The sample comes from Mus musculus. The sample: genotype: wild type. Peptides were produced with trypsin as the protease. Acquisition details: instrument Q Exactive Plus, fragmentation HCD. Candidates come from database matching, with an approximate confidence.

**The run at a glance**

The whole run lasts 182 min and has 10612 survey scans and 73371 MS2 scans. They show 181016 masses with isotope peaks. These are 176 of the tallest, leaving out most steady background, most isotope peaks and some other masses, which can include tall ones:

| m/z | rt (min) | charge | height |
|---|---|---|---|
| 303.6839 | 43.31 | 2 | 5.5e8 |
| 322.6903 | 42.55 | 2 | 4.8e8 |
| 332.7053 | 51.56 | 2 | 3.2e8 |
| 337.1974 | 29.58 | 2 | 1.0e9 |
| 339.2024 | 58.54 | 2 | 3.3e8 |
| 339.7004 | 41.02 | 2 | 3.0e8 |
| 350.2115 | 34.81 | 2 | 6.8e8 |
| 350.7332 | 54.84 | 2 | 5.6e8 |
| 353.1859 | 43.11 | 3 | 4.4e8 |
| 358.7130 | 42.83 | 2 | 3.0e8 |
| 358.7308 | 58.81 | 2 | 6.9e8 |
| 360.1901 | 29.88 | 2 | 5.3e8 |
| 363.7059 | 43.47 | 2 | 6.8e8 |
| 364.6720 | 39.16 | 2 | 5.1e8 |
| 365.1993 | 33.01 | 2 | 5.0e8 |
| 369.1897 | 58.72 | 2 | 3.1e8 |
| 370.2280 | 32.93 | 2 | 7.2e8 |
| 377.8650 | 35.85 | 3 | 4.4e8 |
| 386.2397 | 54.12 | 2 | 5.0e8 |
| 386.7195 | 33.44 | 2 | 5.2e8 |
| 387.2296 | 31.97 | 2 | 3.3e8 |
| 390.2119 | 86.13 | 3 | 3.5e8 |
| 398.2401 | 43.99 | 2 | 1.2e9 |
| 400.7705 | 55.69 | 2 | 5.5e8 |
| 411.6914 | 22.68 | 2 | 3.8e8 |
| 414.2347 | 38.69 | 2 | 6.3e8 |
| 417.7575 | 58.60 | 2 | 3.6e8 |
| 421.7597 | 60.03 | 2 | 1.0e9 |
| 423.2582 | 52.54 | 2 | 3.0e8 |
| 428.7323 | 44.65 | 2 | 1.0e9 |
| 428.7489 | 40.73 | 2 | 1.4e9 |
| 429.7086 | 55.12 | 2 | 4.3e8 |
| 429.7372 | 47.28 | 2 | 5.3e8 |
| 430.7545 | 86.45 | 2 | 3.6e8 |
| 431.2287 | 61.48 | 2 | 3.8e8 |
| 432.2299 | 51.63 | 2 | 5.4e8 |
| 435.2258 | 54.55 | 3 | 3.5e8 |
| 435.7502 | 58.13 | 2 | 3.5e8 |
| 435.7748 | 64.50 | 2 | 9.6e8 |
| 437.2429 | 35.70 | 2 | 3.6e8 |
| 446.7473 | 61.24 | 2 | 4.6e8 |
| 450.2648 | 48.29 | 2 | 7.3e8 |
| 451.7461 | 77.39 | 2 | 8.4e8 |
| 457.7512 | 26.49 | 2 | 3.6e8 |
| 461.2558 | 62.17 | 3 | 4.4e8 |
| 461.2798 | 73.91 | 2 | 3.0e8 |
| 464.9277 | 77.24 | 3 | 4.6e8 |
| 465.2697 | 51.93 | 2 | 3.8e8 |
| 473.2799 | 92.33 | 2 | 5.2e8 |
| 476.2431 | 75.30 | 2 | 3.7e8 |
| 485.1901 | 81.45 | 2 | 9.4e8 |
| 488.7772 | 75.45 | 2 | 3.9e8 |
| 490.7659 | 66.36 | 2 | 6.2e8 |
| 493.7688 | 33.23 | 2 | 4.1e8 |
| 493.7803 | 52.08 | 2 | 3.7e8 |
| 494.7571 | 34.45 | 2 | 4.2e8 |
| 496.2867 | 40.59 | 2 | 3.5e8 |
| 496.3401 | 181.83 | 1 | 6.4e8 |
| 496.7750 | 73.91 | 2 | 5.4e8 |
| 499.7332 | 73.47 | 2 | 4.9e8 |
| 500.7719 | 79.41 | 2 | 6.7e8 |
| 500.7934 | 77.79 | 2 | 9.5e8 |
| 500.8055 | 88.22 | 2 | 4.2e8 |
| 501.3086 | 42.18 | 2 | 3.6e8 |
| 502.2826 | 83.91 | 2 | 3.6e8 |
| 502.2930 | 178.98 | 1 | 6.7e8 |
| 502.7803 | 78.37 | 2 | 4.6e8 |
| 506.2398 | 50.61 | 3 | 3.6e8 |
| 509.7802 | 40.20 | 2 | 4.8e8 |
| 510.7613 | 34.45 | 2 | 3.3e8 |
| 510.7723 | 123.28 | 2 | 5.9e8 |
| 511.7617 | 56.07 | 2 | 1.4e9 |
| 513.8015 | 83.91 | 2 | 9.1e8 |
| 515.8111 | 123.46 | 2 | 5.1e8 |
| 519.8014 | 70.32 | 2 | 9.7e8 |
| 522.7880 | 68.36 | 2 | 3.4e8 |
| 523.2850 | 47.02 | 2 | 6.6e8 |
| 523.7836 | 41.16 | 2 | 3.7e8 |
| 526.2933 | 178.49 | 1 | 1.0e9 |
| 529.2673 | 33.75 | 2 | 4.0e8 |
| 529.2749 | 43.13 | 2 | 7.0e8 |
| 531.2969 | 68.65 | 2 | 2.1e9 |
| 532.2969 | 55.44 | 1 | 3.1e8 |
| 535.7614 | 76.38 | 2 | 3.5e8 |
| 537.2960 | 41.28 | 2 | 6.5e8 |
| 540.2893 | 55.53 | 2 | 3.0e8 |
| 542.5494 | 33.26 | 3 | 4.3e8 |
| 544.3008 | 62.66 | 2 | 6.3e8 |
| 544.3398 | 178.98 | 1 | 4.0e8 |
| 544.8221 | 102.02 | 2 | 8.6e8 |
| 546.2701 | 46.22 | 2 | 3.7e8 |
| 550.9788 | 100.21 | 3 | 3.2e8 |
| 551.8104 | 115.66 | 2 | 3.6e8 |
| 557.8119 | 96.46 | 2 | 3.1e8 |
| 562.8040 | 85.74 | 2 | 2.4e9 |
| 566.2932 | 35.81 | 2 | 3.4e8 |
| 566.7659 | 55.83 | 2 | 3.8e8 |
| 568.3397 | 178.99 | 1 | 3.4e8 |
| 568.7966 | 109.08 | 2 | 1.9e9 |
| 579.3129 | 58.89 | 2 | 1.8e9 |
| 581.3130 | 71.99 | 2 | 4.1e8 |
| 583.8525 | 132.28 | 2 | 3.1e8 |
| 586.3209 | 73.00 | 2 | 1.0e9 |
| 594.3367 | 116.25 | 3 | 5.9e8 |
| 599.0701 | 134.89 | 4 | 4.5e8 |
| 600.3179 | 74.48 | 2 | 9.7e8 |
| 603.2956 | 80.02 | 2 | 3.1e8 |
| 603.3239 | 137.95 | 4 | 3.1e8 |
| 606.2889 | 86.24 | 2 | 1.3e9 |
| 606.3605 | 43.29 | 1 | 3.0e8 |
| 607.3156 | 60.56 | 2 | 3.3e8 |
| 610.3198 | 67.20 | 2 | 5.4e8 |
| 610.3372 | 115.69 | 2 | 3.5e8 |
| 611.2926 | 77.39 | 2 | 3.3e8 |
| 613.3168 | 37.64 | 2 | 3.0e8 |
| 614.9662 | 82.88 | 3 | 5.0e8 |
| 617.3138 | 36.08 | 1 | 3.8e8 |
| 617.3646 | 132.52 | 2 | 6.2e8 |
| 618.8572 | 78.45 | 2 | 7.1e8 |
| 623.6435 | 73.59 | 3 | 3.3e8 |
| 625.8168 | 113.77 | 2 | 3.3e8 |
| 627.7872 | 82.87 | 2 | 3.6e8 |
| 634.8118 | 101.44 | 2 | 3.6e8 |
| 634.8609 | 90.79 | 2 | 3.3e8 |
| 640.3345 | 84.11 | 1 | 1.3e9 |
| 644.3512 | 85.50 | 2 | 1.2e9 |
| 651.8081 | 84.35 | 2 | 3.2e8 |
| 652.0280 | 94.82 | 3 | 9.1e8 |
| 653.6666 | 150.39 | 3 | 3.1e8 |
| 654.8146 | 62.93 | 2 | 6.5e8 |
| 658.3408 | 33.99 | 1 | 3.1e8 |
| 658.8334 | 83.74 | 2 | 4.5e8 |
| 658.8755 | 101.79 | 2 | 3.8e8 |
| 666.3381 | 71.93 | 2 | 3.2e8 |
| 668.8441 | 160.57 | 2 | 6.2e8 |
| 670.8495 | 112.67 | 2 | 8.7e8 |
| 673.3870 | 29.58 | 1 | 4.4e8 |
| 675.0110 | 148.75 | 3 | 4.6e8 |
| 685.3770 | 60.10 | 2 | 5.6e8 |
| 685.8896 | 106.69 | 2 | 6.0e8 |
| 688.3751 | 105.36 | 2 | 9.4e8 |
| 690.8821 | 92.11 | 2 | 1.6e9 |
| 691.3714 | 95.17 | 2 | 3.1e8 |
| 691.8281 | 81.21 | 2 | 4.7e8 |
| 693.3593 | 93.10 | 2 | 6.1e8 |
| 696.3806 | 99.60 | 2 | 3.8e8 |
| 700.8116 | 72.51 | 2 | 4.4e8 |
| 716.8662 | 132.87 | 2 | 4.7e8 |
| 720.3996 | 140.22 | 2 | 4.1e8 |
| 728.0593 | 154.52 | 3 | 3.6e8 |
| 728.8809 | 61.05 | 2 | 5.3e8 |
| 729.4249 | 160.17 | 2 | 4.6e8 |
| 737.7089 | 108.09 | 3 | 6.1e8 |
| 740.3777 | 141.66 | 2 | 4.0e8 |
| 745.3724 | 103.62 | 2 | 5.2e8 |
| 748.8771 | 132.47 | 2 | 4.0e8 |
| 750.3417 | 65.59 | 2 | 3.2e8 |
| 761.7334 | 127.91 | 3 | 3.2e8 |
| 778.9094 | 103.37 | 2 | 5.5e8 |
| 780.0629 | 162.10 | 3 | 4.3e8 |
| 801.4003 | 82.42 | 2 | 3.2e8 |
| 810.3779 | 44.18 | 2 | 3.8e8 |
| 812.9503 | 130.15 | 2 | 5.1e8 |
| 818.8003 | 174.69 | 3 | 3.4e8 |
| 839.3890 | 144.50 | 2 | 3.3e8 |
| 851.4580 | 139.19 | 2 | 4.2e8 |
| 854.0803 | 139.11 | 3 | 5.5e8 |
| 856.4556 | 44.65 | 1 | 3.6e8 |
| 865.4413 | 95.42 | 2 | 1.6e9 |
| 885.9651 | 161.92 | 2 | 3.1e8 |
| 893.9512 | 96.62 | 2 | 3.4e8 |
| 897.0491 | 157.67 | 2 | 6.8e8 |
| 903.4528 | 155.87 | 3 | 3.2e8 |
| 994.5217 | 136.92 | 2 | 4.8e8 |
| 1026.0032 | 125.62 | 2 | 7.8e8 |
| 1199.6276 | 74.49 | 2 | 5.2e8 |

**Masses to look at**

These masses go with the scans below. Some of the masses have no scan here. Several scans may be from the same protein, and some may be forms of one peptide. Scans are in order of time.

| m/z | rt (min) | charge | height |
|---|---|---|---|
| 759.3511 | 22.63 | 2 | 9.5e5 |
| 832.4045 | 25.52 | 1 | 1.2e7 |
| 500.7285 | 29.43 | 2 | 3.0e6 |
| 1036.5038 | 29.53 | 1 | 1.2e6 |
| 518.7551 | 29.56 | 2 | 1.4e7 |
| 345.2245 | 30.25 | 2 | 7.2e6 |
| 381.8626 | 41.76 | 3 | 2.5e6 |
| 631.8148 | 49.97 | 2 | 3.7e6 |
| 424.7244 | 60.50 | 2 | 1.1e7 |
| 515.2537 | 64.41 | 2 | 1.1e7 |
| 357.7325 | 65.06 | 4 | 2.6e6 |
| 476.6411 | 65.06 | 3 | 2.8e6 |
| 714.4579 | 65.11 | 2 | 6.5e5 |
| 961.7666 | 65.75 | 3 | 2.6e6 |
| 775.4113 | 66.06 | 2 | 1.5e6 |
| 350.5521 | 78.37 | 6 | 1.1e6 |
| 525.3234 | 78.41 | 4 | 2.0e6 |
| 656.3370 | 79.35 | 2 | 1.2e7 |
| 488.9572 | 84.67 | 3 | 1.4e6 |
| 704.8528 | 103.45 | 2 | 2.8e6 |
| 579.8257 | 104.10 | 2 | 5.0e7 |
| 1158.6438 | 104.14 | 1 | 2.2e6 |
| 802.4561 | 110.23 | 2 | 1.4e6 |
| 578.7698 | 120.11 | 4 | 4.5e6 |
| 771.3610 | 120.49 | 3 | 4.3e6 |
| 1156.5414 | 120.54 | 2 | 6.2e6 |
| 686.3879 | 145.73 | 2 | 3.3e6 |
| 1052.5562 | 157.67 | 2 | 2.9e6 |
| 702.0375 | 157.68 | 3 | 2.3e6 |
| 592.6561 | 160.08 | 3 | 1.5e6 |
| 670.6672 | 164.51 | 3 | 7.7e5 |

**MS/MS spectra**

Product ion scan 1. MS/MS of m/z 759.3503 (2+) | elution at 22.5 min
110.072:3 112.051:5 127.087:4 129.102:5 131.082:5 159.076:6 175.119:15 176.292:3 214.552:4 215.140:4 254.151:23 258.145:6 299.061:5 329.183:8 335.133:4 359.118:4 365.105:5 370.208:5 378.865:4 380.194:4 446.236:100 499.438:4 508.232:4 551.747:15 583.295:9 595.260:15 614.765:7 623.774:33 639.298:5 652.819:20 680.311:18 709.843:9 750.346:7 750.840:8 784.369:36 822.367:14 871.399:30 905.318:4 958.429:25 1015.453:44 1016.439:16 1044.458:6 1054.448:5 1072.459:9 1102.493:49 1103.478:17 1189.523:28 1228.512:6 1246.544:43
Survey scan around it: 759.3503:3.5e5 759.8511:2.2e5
Shortlist:
* GTLGSSGSSGGSHPSSR	near certain
Source protein: Abl interactor 2 (Abi2, A0A087WRS3)
Fragment assignments: 110.072 -> imm(H); 131.082 -> a2; 159.076 -> b2; 175.119 -> y1; 215.140 -> internal TL; 254.151 -> b3-18; 258.145 -> internal LGS; 329.183 -> b4; 446.236 -> y4; 508.232 -> y11^2; 551.747 -> y12^2; 583.295 -> y5; 595.260 -> y13^2; 614.765 -> y14-18^2; 623.774 -> y14^2; 680.311 -> y15^2; 750.346 -> precursor-18^2; 750.840 -> precursor-17^2; 784.369 -> y8; 871.399 -> y9; 958.429 -> y10; 1015.453 -> y11; 1054.448 -> b13-18; 1072.459 -> b13; 1102.493 -> y12; 1189.523 -> y13; 1228.512 -> y14-18; 1246.544 -> y14

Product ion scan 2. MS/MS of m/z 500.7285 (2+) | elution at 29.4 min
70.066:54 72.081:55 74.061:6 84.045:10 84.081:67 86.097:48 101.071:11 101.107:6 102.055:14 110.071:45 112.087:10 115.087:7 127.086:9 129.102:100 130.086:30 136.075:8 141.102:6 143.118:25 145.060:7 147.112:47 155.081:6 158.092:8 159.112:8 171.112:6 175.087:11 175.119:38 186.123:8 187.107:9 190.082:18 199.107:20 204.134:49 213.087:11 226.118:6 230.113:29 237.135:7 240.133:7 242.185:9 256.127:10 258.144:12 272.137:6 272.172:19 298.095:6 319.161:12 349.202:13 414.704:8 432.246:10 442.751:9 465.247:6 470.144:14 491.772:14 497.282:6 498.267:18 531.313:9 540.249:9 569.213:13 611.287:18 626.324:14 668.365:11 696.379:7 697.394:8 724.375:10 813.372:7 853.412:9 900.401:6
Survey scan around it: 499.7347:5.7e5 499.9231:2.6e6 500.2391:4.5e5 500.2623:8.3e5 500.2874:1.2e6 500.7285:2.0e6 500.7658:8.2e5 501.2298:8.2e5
Shortlist:
* [+57.0215]-DC[+57.0215]HVIDGK	likely
* D[+57.0215]C[+57.0215]HVIDGK	long shot
The peaks do not settle the modification site.
Source protein: Tubulin polymerization-promoting protein (Tppp, Q7TQD2)
Fragment assignments, assuming the first: 72.081 -> imm(V); 84.081 -> imm(K-17); 86.097 -> imm(L/I); 101.107 -> imm(K); 110.071 -> imm(H); 129.102 -> y1-18; 130.086 -> y1-17; 145.060 -> a1; 147.112 -> y1; 186.123 -> y2-18; 187.107 -> y2-17; 204.134 -> y2; 319.161 -> y3; 414.704 -> y7^2; 432.246 -> y4; 465.247 -> internal HVID; 470.144 -> b3; 531.313 -> y5; 569.213 -> b4; 668.365 -> y6

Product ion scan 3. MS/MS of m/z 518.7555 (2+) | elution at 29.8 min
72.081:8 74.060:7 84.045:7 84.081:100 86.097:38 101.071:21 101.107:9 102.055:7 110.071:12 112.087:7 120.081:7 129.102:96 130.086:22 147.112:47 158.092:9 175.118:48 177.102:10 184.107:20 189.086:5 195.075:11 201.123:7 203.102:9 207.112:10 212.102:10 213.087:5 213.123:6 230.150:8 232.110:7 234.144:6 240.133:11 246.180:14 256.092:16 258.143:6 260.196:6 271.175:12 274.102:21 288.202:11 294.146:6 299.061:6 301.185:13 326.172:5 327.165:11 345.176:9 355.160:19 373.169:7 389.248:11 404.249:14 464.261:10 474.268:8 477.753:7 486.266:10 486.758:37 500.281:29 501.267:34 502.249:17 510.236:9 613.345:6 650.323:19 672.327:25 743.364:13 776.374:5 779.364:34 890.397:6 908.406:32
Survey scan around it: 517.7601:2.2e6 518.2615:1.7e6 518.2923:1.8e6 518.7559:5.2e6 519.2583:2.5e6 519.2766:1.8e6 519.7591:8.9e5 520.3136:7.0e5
Shortlist:
* KEEINEM[+15.9949]K	near certain
Source protein: Adenylate cyclase type 8 (Adcy8, P97490)
Fragment assignments: 84.045 -> imm(E-18); 84.081 -> imm(K-17); 86.097 -> imm(L/I); 101.107 -> a1; 102.055 -> imm(E); 129.102 -> y1-18; 130.086 -> y1-17; 147.112 -> y1; 230.150 -> a2; 240.133 -> b2-18; 258.143 -> b2; 294.146 -> y2; 486.758 -> precursor-64^2; 500.281 -> b4; 510.236 -> precursor-17^2; 650.323 -> y5; 743.364 -> b6; 779.364 -> y6; 890.397 -> b7; 908.406 -> y7

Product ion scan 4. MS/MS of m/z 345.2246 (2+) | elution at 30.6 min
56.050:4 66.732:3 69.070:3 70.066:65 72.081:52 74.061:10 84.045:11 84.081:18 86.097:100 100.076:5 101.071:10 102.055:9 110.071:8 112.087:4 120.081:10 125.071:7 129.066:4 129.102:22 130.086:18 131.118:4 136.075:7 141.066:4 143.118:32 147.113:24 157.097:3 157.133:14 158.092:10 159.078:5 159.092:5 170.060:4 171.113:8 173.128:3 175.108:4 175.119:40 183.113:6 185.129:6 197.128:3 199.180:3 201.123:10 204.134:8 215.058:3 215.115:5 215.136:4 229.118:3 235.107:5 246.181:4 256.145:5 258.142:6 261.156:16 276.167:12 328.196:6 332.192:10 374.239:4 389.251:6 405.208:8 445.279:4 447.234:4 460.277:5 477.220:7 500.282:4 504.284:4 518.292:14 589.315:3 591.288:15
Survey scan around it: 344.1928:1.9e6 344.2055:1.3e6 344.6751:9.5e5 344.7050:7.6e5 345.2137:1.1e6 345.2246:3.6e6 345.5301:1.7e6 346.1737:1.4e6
Shortlist: no confident match

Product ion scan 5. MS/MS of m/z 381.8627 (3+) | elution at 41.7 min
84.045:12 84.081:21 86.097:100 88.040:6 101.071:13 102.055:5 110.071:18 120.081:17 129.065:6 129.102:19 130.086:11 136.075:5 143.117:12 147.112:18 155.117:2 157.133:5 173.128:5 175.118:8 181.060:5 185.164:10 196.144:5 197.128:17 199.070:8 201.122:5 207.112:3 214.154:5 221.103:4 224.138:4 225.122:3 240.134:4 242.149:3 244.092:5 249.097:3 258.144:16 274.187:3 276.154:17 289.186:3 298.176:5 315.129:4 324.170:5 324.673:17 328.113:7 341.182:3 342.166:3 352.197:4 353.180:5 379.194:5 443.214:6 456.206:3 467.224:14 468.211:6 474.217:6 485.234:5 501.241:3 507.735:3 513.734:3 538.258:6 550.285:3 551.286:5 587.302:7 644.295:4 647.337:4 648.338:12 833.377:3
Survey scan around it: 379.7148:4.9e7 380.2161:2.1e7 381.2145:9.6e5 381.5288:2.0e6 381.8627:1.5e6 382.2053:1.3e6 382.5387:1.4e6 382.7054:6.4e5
Shortlist:
* QLQSLC[+57.0215]HEK isolated at M+1	very likely
Source protein: Interferon-induced very large GTPase 1 (Gvin3, Q3U0G9)
Fragment assignments: 84.045 -> imm(E-18); 84.081 -> imm(K-17); 86.097 -> imm(L/I); 101.071 -> a1; 102.055 -> imm(E); 110.071 -> imm(H); 129.102 -> y1-18; 130.086 -> y1-17; 147.112 -> y1; 207.112 -> y3^2; 214.154 -> a2; 224.138 -> b2-18; 225.122 -> b2-17; 242.149 -> b2; 258.144 -> y2-18; 276.154 -> y2; 352.197 -> b3-18; 353.180 -> b3-17

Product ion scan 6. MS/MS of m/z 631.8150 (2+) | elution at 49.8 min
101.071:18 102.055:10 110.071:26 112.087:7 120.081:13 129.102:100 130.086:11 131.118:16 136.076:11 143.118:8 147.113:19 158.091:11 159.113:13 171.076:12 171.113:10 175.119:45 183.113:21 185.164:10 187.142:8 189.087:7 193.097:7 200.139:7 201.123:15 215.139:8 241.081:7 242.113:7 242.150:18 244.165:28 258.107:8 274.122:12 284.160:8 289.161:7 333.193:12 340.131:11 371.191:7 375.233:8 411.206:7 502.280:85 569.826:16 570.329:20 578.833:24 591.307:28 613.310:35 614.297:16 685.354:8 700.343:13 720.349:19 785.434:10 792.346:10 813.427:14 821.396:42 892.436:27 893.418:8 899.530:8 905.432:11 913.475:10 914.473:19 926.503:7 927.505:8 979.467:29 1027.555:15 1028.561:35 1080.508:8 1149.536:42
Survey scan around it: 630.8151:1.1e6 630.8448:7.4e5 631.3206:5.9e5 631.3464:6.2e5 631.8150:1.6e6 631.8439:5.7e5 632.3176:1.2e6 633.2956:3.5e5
Shortlist: unidentified

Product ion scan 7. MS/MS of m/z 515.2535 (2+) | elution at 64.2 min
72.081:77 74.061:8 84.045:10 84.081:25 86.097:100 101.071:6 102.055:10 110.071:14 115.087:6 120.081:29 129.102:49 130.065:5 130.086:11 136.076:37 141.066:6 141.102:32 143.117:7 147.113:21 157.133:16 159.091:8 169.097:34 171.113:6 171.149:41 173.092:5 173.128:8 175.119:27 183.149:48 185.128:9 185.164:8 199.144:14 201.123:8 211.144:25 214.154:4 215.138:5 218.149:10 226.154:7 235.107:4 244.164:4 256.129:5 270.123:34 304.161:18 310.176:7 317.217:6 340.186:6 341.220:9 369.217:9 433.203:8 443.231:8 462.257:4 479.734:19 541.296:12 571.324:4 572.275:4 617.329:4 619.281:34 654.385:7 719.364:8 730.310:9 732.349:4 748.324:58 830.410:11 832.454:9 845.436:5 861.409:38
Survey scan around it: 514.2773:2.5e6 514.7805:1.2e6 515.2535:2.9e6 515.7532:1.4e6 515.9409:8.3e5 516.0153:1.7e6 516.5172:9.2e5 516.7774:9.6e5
Shortlist: unassigned

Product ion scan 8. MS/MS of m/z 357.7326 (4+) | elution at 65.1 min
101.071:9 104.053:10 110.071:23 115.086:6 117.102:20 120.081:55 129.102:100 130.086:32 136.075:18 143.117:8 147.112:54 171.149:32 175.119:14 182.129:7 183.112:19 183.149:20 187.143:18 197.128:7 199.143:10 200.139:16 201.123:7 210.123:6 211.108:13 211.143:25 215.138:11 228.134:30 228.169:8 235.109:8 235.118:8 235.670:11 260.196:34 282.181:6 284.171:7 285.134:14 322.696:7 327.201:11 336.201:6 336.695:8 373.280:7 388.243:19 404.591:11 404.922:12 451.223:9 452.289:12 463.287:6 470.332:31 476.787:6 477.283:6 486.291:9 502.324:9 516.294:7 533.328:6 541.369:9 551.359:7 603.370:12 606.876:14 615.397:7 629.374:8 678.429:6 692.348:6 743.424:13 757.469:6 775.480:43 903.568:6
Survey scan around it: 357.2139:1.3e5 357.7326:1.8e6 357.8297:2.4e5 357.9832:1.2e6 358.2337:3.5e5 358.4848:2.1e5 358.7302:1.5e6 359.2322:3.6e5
Shortlist:
* VVQVVKPHAPLIK	near certain
Source protein: Alpha-ketoglutarate dehydrogenase component 4 (Kgd4, Q9CQX8)
Fragment assignments: 101.071 -> imm(Q); 110.071 -> imm(H); 129.102 -> y1-18; 130.086 -> y1-17; 147.112 -> y1; 171.149 -> a2; 187.143 -> y3^2; 199.143 -> b2; 235.670 -> y4^2; 260.196 -> y2; 282.181 -> internal APL; 327.201 -> b3; 373.280 -> y3; 388.243 -> y7^2; 452.289 -> y8^2; 470.332 -> y4; 516.294 -> internal PHAPL; 541.369 -> y5; 551.359 -> y10^2; 606.876 -> y11-17^2; 629.374 -> internal PHAPLI; 678.429 -> y6; 775.480 -> y7; 903.568 -> y8

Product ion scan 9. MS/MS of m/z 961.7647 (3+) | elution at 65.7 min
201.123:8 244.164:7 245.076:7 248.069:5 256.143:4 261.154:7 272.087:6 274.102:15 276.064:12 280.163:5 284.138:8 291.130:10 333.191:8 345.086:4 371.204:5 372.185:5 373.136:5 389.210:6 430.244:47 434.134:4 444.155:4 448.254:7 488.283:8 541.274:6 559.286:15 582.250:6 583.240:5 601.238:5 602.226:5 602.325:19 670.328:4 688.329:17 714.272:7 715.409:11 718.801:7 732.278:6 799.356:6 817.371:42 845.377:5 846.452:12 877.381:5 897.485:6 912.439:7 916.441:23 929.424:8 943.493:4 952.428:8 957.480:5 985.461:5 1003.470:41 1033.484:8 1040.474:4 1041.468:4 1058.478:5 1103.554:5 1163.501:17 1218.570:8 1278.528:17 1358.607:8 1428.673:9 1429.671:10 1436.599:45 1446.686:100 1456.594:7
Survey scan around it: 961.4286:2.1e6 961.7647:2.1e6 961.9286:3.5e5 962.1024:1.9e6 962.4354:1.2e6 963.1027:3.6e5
Shortlist: not identified

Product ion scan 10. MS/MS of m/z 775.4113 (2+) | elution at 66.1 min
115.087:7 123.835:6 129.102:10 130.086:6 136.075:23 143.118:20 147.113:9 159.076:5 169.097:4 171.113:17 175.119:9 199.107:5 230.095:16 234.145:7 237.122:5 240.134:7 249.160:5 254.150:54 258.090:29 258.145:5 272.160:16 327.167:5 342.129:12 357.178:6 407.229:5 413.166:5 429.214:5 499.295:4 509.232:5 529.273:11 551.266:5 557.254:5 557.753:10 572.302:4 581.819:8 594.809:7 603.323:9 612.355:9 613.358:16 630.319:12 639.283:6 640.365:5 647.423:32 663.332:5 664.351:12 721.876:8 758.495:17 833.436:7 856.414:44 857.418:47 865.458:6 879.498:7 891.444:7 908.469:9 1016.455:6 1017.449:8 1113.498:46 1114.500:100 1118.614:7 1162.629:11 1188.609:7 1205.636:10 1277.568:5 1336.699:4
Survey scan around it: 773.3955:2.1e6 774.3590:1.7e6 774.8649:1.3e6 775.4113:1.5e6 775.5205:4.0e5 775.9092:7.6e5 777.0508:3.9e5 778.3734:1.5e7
Shortlist:
* AVSSPTVSR[+0.9840]LTDTSK	very likely
Source protein: Tubulin polymerization-promoting protein (Tppp, Q7TQD2)
Fragment assignments: 129.102 -> y1-18; 130.086 -> y1-17; 143.118 -> a2; 147.113 -> y1; 171.113 -> b2; 234.145 -> y2; 240.134 -> b3-18; 258.145 -> b3; 327.167 -> b4-18; 551.266 -> y5; 594.809 -> y11-17^2; 603.323 -> y11^2; 664.351 -> y6; 891.444 -> y8-17; 908.469 -> y8; 1188.609 -> y11-17; 1205.636 -> y11

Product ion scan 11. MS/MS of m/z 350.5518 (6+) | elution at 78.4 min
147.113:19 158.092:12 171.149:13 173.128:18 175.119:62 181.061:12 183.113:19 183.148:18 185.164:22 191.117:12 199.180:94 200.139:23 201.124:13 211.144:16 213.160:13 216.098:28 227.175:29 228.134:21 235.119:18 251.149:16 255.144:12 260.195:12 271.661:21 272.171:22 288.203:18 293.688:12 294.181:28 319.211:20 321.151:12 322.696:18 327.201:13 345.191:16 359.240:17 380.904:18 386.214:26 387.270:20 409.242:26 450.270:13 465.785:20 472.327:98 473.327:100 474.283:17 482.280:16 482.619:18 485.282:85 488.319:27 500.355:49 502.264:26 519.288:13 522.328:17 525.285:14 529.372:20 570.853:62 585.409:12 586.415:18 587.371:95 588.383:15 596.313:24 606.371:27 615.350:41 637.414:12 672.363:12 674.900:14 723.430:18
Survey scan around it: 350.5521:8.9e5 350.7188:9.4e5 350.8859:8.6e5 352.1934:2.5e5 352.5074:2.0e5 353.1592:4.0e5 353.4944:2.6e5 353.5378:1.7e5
Relative to scan 8, this peptide measures about 670.37 Da heavier. Shared peaks include scan 8's b3. Moved by the same mass, divided by the ion's charge: that scan's y3^2 to 522.328 (y8^2 here), y4^2 to 570.853 (y9^2 here), y7^2 to 723.430 (y12^2 here).
Shortlist:
* VVQVVKPHAPLIKFPNRR	near certain
Source protein: Alpha-ketoglutarate dehydrogenase component 4 (Kgd4, Q9CQX8)
Fragment assignments: 158.092 -> y1-17; 171.149 -> a2; 175.119 -> y1; 271.661 -> y4^2; 327.201 -> b3; 345.191 -> y5^2; 380.904 -> y9^3; 409.242 -> y6^2; 450.270 -> y11^3; 465.785 -> y7^2; 482.619 -> y12^3; 522.328 -> y8^2; 525.285 -> y4-17; 570.853 -> y9^2; 606.371 -> y10^2; 672.363 -> y5-17; 674.900 -> y11^2; 723.430 -> y12^2

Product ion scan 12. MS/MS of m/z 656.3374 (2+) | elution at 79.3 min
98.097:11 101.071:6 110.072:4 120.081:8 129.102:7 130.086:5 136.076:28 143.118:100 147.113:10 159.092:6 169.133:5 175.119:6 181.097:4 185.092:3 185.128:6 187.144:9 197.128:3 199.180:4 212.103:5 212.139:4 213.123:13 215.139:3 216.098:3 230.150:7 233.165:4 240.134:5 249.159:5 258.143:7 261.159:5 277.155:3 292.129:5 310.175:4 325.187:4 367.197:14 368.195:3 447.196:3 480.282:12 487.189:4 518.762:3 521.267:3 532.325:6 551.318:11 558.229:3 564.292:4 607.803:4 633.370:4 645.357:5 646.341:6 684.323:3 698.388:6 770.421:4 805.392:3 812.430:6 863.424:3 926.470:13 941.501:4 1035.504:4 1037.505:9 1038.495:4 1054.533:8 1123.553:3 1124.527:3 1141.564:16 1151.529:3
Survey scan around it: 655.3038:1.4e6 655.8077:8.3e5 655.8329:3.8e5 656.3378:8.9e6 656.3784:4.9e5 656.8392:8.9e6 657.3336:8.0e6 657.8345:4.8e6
Shortlist:
* [+57.0215]-LSQNNFALGYK	very likely
Source protein: Non-selective voltage-gated ion channel VDAC3 (Vdac3, Q60931)
Fragment assignments: 101.071 -> imm(Q); 120.081 -> imm(F); 129.102 -> y1-18; 130.086 -> y1-17; 136.076 -> imm(Y); 143.118 -> a1; 147.113 -> y1; 185.128 -> internal AL; 216.098 -> internal SQ; 230.150 -> a2; 240.134 -> b2-18; 258.143 -> b2; 310.175 -> y2; 367.197 -> y3; 368.195 -> b3-18; 447.196 -> internal NNFA; 480.282 -> y4; 551.318 -> y5; 698.388 -> y6; 812.430 -> y7; 926.470 -> y8; 1037.505 -> y9-17; 1054.533 -> y9; 1123.553 -> y10-18; 1124.527 -> y10-17; 1141.564 -> y10

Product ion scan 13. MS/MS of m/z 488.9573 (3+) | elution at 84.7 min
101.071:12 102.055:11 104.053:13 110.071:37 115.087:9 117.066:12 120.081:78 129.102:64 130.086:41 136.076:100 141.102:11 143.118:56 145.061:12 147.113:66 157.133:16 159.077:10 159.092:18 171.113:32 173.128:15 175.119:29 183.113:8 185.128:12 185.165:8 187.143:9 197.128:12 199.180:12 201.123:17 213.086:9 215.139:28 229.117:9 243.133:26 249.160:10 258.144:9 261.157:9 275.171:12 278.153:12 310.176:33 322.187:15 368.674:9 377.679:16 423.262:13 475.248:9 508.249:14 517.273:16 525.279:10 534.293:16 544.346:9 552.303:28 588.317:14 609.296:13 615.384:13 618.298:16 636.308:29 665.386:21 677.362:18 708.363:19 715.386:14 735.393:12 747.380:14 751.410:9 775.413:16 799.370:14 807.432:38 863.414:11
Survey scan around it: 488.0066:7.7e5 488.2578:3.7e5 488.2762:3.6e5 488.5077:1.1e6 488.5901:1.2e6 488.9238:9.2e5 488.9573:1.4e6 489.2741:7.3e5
Shortlist:
* IGISHGSVVAGVIGAK	very likely
Source protein: Adenylate cyclase type 8 (Adcy8, P97490)
Fragment assignments: 110.071 -> imm(H); 129.102 -> y1-18; 130.086 -> y1-17; 143.118 -> a2; 147.113 -> y1; 171.113 -> b2; 201.123 -> y2-17; 258.144 -> y3-17; 275.171 -> y3; 544.346 -> y6; 615.384 -> y7; 751.410 -> b8

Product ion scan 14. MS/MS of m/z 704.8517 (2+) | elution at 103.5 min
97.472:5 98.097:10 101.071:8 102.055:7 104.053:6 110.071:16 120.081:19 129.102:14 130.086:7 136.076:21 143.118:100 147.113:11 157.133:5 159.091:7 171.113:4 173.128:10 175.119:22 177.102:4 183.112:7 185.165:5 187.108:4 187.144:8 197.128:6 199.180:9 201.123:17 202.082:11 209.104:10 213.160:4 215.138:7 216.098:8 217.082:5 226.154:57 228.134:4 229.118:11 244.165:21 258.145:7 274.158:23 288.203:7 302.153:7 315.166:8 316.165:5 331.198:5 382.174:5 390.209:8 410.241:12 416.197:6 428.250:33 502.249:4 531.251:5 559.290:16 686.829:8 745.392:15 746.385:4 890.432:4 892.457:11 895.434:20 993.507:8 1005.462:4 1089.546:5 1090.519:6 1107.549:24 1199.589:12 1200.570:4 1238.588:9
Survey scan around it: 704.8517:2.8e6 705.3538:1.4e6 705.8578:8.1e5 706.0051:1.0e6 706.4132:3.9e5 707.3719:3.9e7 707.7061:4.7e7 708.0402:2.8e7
Shortlist:
* [+57.0215]-IMNTFSVMPSPK	very likely
Source protein: Tubulin beta-2A chain (Tubb2a, Q7TMM9) (or a close relative)
Fragment assignments: 104.053 -> imm(M); 120.081 -> imm(F); 129.102 -> y1-18; 130.086 -> y1-17; 143.118 -> a1; 147.113 -> y1; 171.113 -> b1; 187.108 -> internal SV; 216.098 -> internal NT; 226.154 -> y2-18; 244.165 -> y2; 274.158 -> a2; 302.153 -> b2; 331.198 -> y3; 410.241 -> y4-18; 416.197 -> b3; 428.250 -> y4; 559.290 -> y5; 745.392 -> y7; 892.457 -> y8; 993.507 -> y9; 1089.546 -> y10-18; 1090.519 -> y10-17; 1107.549 -> y10; 1238.588 -> y11

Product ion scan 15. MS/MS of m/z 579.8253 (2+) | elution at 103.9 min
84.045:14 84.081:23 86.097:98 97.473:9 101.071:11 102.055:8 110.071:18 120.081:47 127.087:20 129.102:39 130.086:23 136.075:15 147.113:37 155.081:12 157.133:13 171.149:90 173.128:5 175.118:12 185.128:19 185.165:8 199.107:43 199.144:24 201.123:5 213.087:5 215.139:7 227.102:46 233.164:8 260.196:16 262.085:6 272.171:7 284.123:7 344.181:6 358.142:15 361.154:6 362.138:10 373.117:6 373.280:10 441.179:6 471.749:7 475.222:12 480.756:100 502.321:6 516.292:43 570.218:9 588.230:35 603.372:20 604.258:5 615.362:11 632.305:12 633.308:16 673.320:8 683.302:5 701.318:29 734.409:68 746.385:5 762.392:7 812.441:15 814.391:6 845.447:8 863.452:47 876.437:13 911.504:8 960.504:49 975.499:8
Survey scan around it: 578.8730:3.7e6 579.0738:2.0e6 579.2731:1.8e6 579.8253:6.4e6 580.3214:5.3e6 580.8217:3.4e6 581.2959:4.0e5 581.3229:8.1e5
Shortlist:
* VVPEMTEILK	near certain
Source protein: Electron transfer flavoprotein subunit alpha, mitochondrial (Etfa, Q99LC5)
Fragment assignments: 84.045 -> imm(E-18); 84.081 -> imm(K-17); 86.097 -> imm(L/I); 102.055 -> imm(E); 129.102 -> y1-18; 130.086 -> y1-17; 147.113 -> y1; 171.149 -> a2; 199.107 -> internal PE-28; 199.144 -> b2; 227.102 -> internal PE; 260.196 -> y2; 344.181 -> internal TEI; 358.142 -> internal PEM; 362.138 -> internal EMT; 373.280 -> y3; 471.749 -> y8-18^2; 475.222 -> internal MTEI; 480.756 -> y8^2; 502.321 -> y4; 588.230 -> internal PEMTE; 603.372 -> y5; 701.318 -> internal PEMTEI; 734.409 -> y6; 845.447 -> y7-18; 863.452 -> y7; 960.504 -> y8

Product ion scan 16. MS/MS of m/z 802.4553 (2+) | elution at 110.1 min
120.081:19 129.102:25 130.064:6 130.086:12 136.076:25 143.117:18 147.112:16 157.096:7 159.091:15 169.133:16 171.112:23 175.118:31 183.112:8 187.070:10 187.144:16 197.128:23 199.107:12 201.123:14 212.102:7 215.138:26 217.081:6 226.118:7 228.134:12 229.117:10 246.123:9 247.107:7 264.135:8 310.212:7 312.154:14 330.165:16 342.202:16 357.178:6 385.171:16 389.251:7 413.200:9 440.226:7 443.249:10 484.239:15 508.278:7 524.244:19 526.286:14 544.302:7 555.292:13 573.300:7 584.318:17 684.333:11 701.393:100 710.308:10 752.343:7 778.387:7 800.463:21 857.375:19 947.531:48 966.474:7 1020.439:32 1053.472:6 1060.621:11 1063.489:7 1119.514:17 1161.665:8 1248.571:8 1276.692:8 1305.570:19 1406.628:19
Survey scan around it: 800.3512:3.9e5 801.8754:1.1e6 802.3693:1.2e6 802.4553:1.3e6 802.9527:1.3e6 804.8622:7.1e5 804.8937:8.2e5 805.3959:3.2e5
Shortlist:
* LTLDTIFVPNTGK[+57.0215]K	likely
Source protein: Non-selective voltage-gated ion channel VDAC3 (Vdac3, Q60931), if the peptide is right
Fragment assignments: 120.081 -> imm(F); 129.102 -> y1-18; 130.086 -> y1-17; 147.112 -> y1; 187.144 -> a2; 197.128 -> b2-18; 215.138 -> b2; 310.212 -> b3-18; 312.154 -> internal TLD-18; 330.165 -> internal TLD; 389.251 -> y3; 443.249 -> b4; 526.286 -> b5-18; 544.302 -> b5; 555.292 -> internal PNTGK[+57.0215]; 701.393 -> y6; 800.463 -> y7; 947.531 -> y8; 1060.621 -> y9; 1161.665 -> y10; 1276.692 -> y11

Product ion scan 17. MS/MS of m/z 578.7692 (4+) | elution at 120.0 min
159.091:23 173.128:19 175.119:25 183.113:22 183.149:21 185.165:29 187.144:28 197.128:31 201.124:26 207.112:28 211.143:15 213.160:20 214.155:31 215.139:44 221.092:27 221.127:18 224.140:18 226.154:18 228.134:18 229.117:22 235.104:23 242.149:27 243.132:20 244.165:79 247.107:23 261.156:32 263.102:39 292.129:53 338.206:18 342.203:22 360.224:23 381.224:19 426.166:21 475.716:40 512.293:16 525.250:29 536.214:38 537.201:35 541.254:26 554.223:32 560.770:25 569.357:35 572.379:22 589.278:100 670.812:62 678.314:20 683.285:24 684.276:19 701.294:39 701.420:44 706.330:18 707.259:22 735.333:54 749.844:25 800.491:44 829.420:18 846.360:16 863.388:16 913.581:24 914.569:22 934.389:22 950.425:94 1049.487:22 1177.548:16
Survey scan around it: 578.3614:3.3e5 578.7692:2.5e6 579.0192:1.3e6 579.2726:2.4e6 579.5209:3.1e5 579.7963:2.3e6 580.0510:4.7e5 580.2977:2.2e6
Shortlist:
* QYFDFLSAYGAVSQGHC[+57.0215]HPK	near certain
Source protein: Ornithine aminotransferase, mitochondrial (Oat, P29758)
Fragment assignments: 173.128 -> internal LS-28; 183.113 -> internal LS-18; 201.124 -> internal LS; 221.092 -> internal YG; 226.154 -> y2-18; 228.134 -> internal GAV; 244.165 -> y2; 263.102 -> internal FD; 292.129 -> b2; 381.224 -> y3; 426.166 -> internal YFD; 475.716 -> y8^2; 525.250 -> y9^2; 536.214 -> b4-18; 537.201 -> b4-17; 541.254 -> y4; 554.223 -> b4; 560.770 -> y10^2; 589.278 -> y11^2; 670.812 -> y12^2; 678.314 -> y5; 683.285 -> b5-18; 701.294 -> b5; 706.330 -> y13^2; 735.333 -> y6; 749.844 -> y14^2; 846.360 -> y7-17; 863.388 -> y7; 950.425 -> y8; 1049.487 -> y9; 1177.548 -> y11

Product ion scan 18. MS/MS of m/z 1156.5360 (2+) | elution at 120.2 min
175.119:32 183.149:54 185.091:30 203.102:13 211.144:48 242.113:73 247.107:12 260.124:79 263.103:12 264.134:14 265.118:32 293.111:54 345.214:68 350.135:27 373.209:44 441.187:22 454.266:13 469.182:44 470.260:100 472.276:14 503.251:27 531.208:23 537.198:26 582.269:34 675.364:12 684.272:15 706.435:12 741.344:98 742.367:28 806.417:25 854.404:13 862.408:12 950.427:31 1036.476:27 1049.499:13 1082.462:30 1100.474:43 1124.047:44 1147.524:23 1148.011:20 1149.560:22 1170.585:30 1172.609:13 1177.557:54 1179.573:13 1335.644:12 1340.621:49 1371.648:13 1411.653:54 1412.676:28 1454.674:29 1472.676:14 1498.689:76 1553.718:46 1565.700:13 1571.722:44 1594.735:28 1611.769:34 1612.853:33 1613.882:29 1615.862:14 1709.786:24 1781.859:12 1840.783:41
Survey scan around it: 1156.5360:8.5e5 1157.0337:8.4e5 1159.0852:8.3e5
Same neutral mass as scan 17, at another charge and at about the same time. The peaks in common include scan 17's y8, y9 and y11.
Shortlist:
* QYFDFLSAYGAVSQGHC[+57.0215]HPK	very likely
Source protein: Ornithine aminotransferase, mitochondrial (Oat, P29758)
Fragment assignments: 264.134 -> a2; 537.198 -> b4-17; 684.272 -> b5-17; 950.427 -> y8; 1049.499 -> y9; 1147.524 -> precursor-18^2; 1148.011 -> precursor-17^2; 1177.557 -> y11; 1340.621 -> y12; 1411.653 -> y13; 1498.689 -> y14; 1594.735 -> y15-17; 1611.769 -> y15

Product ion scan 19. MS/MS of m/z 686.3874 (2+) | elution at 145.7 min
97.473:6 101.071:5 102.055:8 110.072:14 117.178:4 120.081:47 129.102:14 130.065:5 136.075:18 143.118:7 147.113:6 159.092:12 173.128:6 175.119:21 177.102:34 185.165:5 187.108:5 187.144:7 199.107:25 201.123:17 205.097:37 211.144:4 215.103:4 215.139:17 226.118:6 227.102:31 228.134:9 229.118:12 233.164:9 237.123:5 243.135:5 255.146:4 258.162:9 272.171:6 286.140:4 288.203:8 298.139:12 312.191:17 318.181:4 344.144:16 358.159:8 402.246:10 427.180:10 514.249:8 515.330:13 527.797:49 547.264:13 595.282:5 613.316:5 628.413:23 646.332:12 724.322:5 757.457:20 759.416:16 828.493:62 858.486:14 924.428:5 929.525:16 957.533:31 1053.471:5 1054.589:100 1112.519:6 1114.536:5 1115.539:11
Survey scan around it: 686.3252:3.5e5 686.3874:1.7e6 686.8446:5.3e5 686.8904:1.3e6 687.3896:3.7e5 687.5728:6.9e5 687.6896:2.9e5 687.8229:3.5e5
Shortlist:
* GFLPEAELLNLR	near certain
Source protein: Transketolase (Tkt, P40142)
Fragment assignments: 102.055 -> imm(E); 120.081 -> imm(F); 175.119 -> y1; 177.102 -> a2; 199.107 -> internal PE-28; 205.097 -> b2; 211.144 -> internal LP; 215.139 -> internal EL-28; 227.102 -> internal PE; 228.134 -> internal LN; 243.135 -> internal EL; 288.203 -> y2; 298.139 -> internal PEA; 318.181 -> b3; 402.246 -> y3; 427.180 -> internal PEAE; 515.330 -> y4; 527.797 -> y9^2; 628.413 -> y5; 757.457 -> y6; 828.493 -> y7; 957.533 -> y8; 1054.589 -> y9

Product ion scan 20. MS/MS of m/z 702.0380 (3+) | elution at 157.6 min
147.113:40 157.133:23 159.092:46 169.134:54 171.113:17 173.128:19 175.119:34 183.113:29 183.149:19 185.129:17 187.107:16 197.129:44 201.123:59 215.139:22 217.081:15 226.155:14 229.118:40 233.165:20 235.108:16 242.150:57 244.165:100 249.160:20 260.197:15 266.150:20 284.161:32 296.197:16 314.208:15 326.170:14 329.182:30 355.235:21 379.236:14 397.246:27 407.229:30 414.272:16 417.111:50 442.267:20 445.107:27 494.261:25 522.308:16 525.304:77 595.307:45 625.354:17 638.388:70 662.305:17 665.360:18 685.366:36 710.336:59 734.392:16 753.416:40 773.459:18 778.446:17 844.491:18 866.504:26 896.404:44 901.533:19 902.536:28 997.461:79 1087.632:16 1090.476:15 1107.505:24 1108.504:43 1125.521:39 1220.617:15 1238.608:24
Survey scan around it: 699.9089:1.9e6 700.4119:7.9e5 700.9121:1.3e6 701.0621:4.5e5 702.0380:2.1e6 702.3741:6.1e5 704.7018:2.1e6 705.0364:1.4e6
Shortlist:
* LDPVSLQILQTWN[+0.9840]TSYPK	near certain
Source protein: Noelin (Olfm1, O88998)
Fragment assignments: 147.113 -> y1; 159.092 -> imm(W); 169.134 -> internal PV-28; 187.107 -> internal VS; 197.129 -> internal PV; 201.123 -> a2; 217.081 -> internal N[+0.9840]T; 226.155 -> y2-18; 229.118 -> b2; 242.150 -> internal LQ; 244.165 -> y2; 266.150 -> internal PVS-18; 284.161 -> internal PVS; 326.170 -> b3; 329.182 -> internal SLQ; 355.235 -> internal LQI; 397.246 -> internal PVSL; 407.229 -> y3; 442.267 -> internal SLQI; 494.261 -> y4; 525.304 -> internal PVSLQ; 595.307 -> y5; 625.354 -> b6; 638.388 -> internal PVSLQI; 710.336 -> y6; 753.416 -> b7; 866.504 -> b8; 997.461 -> y8; 1107.505 -> y9-18; 1108.504 -> y9-17; 1125.521 -> y9; 1238.608 -> y10

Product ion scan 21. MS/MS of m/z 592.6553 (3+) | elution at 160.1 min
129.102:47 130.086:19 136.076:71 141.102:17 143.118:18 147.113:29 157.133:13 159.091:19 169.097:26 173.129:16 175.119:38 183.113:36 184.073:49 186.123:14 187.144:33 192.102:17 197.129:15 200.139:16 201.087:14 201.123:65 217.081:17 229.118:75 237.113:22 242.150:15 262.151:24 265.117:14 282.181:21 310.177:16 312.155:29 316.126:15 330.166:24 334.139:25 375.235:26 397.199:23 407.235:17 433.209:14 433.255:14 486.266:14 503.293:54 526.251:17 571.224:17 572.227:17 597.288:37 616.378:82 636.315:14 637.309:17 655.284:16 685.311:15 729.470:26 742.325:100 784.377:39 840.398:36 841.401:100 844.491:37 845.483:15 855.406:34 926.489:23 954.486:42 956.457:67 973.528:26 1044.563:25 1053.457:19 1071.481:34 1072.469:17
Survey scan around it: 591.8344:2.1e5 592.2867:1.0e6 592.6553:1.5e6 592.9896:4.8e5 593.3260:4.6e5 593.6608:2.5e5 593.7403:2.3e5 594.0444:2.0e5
Shortlist:
* YTSVPALAEDILQLSR	near certain
Source protein: Mitoguardin 2 (Miga2, Q8BK03)
Fragment assignments: 136.076 -> imm(Y); 175.119 -> y1; 262.151 -> y2; 265.117 -> b2; 282.181 -> internal PAL; 334.139 -> b3-18; 375.235 -> y3; 433.209 -> b4-18; 486.266 -> y4-17; 503.293 -> y4; 597.288 -> internal PALAED; 616.378 -> y5; 729.470 -> y6; 844.491 -> y7; 973.528 -> y8; 1044.563 -> y9

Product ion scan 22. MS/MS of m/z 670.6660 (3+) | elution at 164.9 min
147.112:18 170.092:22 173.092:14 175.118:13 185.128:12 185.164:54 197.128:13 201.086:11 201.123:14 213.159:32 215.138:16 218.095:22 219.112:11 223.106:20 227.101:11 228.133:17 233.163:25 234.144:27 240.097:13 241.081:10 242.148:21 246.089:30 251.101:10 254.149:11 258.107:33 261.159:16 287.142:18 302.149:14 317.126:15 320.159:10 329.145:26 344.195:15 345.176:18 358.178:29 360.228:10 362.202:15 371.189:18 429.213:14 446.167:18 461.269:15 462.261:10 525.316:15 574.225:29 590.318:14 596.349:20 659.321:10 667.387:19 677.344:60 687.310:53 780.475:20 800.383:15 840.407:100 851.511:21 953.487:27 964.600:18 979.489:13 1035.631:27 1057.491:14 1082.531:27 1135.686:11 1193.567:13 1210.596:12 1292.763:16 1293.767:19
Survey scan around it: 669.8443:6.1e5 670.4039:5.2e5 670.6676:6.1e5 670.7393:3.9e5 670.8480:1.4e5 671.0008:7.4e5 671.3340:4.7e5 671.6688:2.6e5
Shortlist:
* NMAEQIIQEIYSQ[+0.9840]VQSK	near certain
Source protein: Transketolase (Tkt, P40142)
Fragment assignments: 147.112 -> y1; 173.092 -> y3-17^2; 201.086 -> internal AE; 218.095 -> a2; 223.106 -> internal YS-28; 228.133 -> internal VQ; 234.144 -> y2; 240.097 -> internal EQ-18; 242.148 -> internal QI; 246.089 -> b2; 251.101 -> internal YS; 258.107 -> internal EQ; 317.126 -> b3; 329.145 -> internal AEQ; 344.195 -> y3-18; 345.176 -> y3-17; 362.202 -> y3; 371.189 -> internal EQI; 446.167 -> b4; 461.269 -> y4; 574.225 -> b5; 590.318 -> y5; 677.344 -> y6; 687.310 -> b6; 840.407 -> y7; 953.487 -> y8; 1057.491 -> b9; 1082.531 -> y9; 1193.567 -> y10-17; 1210.596 -> y10

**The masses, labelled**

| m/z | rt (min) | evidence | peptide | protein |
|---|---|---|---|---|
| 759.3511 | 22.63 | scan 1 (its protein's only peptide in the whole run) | GTLGSSGSSGGSHPSSR | Abi2 (rests on one peptide) |
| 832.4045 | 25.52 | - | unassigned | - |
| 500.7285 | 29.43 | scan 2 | [+57.0215]-DC[+57.0215]HVIDGK (site uncertain) | Tppp |
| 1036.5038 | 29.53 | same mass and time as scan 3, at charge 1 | KEEINEM[+15.9949]K | Adcy8 |
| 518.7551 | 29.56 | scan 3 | KEEINEM[+15.9949]K | Adcy8 |
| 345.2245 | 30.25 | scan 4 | unassigned | - |
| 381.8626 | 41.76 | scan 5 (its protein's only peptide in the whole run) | QLQSLC[+57.0215]HEK isolated at M+1 | Gvin3 (rests on one peptide) |
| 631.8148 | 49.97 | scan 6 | unassigned | - |
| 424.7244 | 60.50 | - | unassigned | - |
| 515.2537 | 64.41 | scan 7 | unassigned | - |
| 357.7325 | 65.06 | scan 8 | VVQVVKPHAPLIK | Kgd4 |
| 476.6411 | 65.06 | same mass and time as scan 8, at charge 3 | VVQVVKPHAPLIK | Kgd4 |
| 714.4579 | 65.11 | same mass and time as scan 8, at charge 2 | VVQVVKPHAPLIK | Kgd4 |
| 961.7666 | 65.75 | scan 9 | unassigned | - |
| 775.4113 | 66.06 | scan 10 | AVSSPTVSR[+0.9840]LTDTSK | Tppp |
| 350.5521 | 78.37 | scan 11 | VVQVVKPHAPLIKFPNRR | Kgd4 |
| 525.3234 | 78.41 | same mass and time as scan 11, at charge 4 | VVQVVKPHAPLIKFPNRR | Kgd4 |
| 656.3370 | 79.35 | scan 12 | [+57.0215]-LSQNNFALGYK | Vdac3 |
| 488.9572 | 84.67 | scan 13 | IGISHGSVVAGVIGAK | Adcy8 |
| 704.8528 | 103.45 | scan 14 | [+57.0215]-IMNTFSVMPSPK | Tubb2a (or a close relative) |
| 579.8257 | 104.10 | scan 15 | VVPEMTEILK | Etfa |
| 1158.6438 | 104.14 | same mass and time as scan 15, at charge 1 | VVPEMTEILK | Etfa |
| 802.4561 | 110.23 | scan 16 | LTLDTIFVPNTGK[+57.0215]K (uncertain) | Vdac3, if the peptide is right |
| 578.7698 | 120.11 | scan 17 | QYFDFLSAYGAVSQGHC[+57.0215]HPK | Oat |
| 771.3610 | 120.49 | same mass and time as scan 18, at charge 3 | QYFDFLSAYGAVSQGHC[+57.0215]HPK | Oat |
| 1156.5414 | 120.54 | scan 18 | QYFDFLSAYGAVSQGHC[+57.0215]HPK | Oat |
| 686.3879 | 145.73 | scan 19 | GFLPEAELLNLR | Tkt |
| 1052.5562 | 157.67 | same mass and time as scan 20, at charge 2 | LDPVSLQILQTWN[+0.9840]TSYPK | Olfm1 |
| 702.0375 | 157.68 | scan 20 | LDPVSLQILQTWN[+0.9840]TSYPK | Olfm1 |
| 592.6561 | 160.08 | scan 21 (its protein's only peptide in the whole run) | YTSVPALAEDILQLSR | Miga2 (rests on one peptide) |
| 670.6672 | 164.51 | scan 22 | NMAEQIIQEIYSQ[+0.9840]VQSK | Tkt |

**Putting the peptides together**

- Scans 2 and 10: 2 peptides of Tubulin polymerization-promoting protein (Tppp, Q7TQD2). These scans cover residues 81-88 and 156-170 of its 218 residues.
- Scans 3 and 13: 2 peptides of Adenylate cyclase type 8 (Adcy8, P97490). These scans cover residues 932-939 and 1087-1102 of its 1249 residues.
- Scans 8 and 11: 2 peptides of Alpha-ketoglutarate dehydrogenase component 4 (Kgd4, Q9CQX8). These scans cover residues 11-28 of its 102 residues.
- Scans 19 and 22: 2 peptides of Transketolase (Tkt, P40142). These scans cover residues 90-101 and 265-281 of its 623 residues.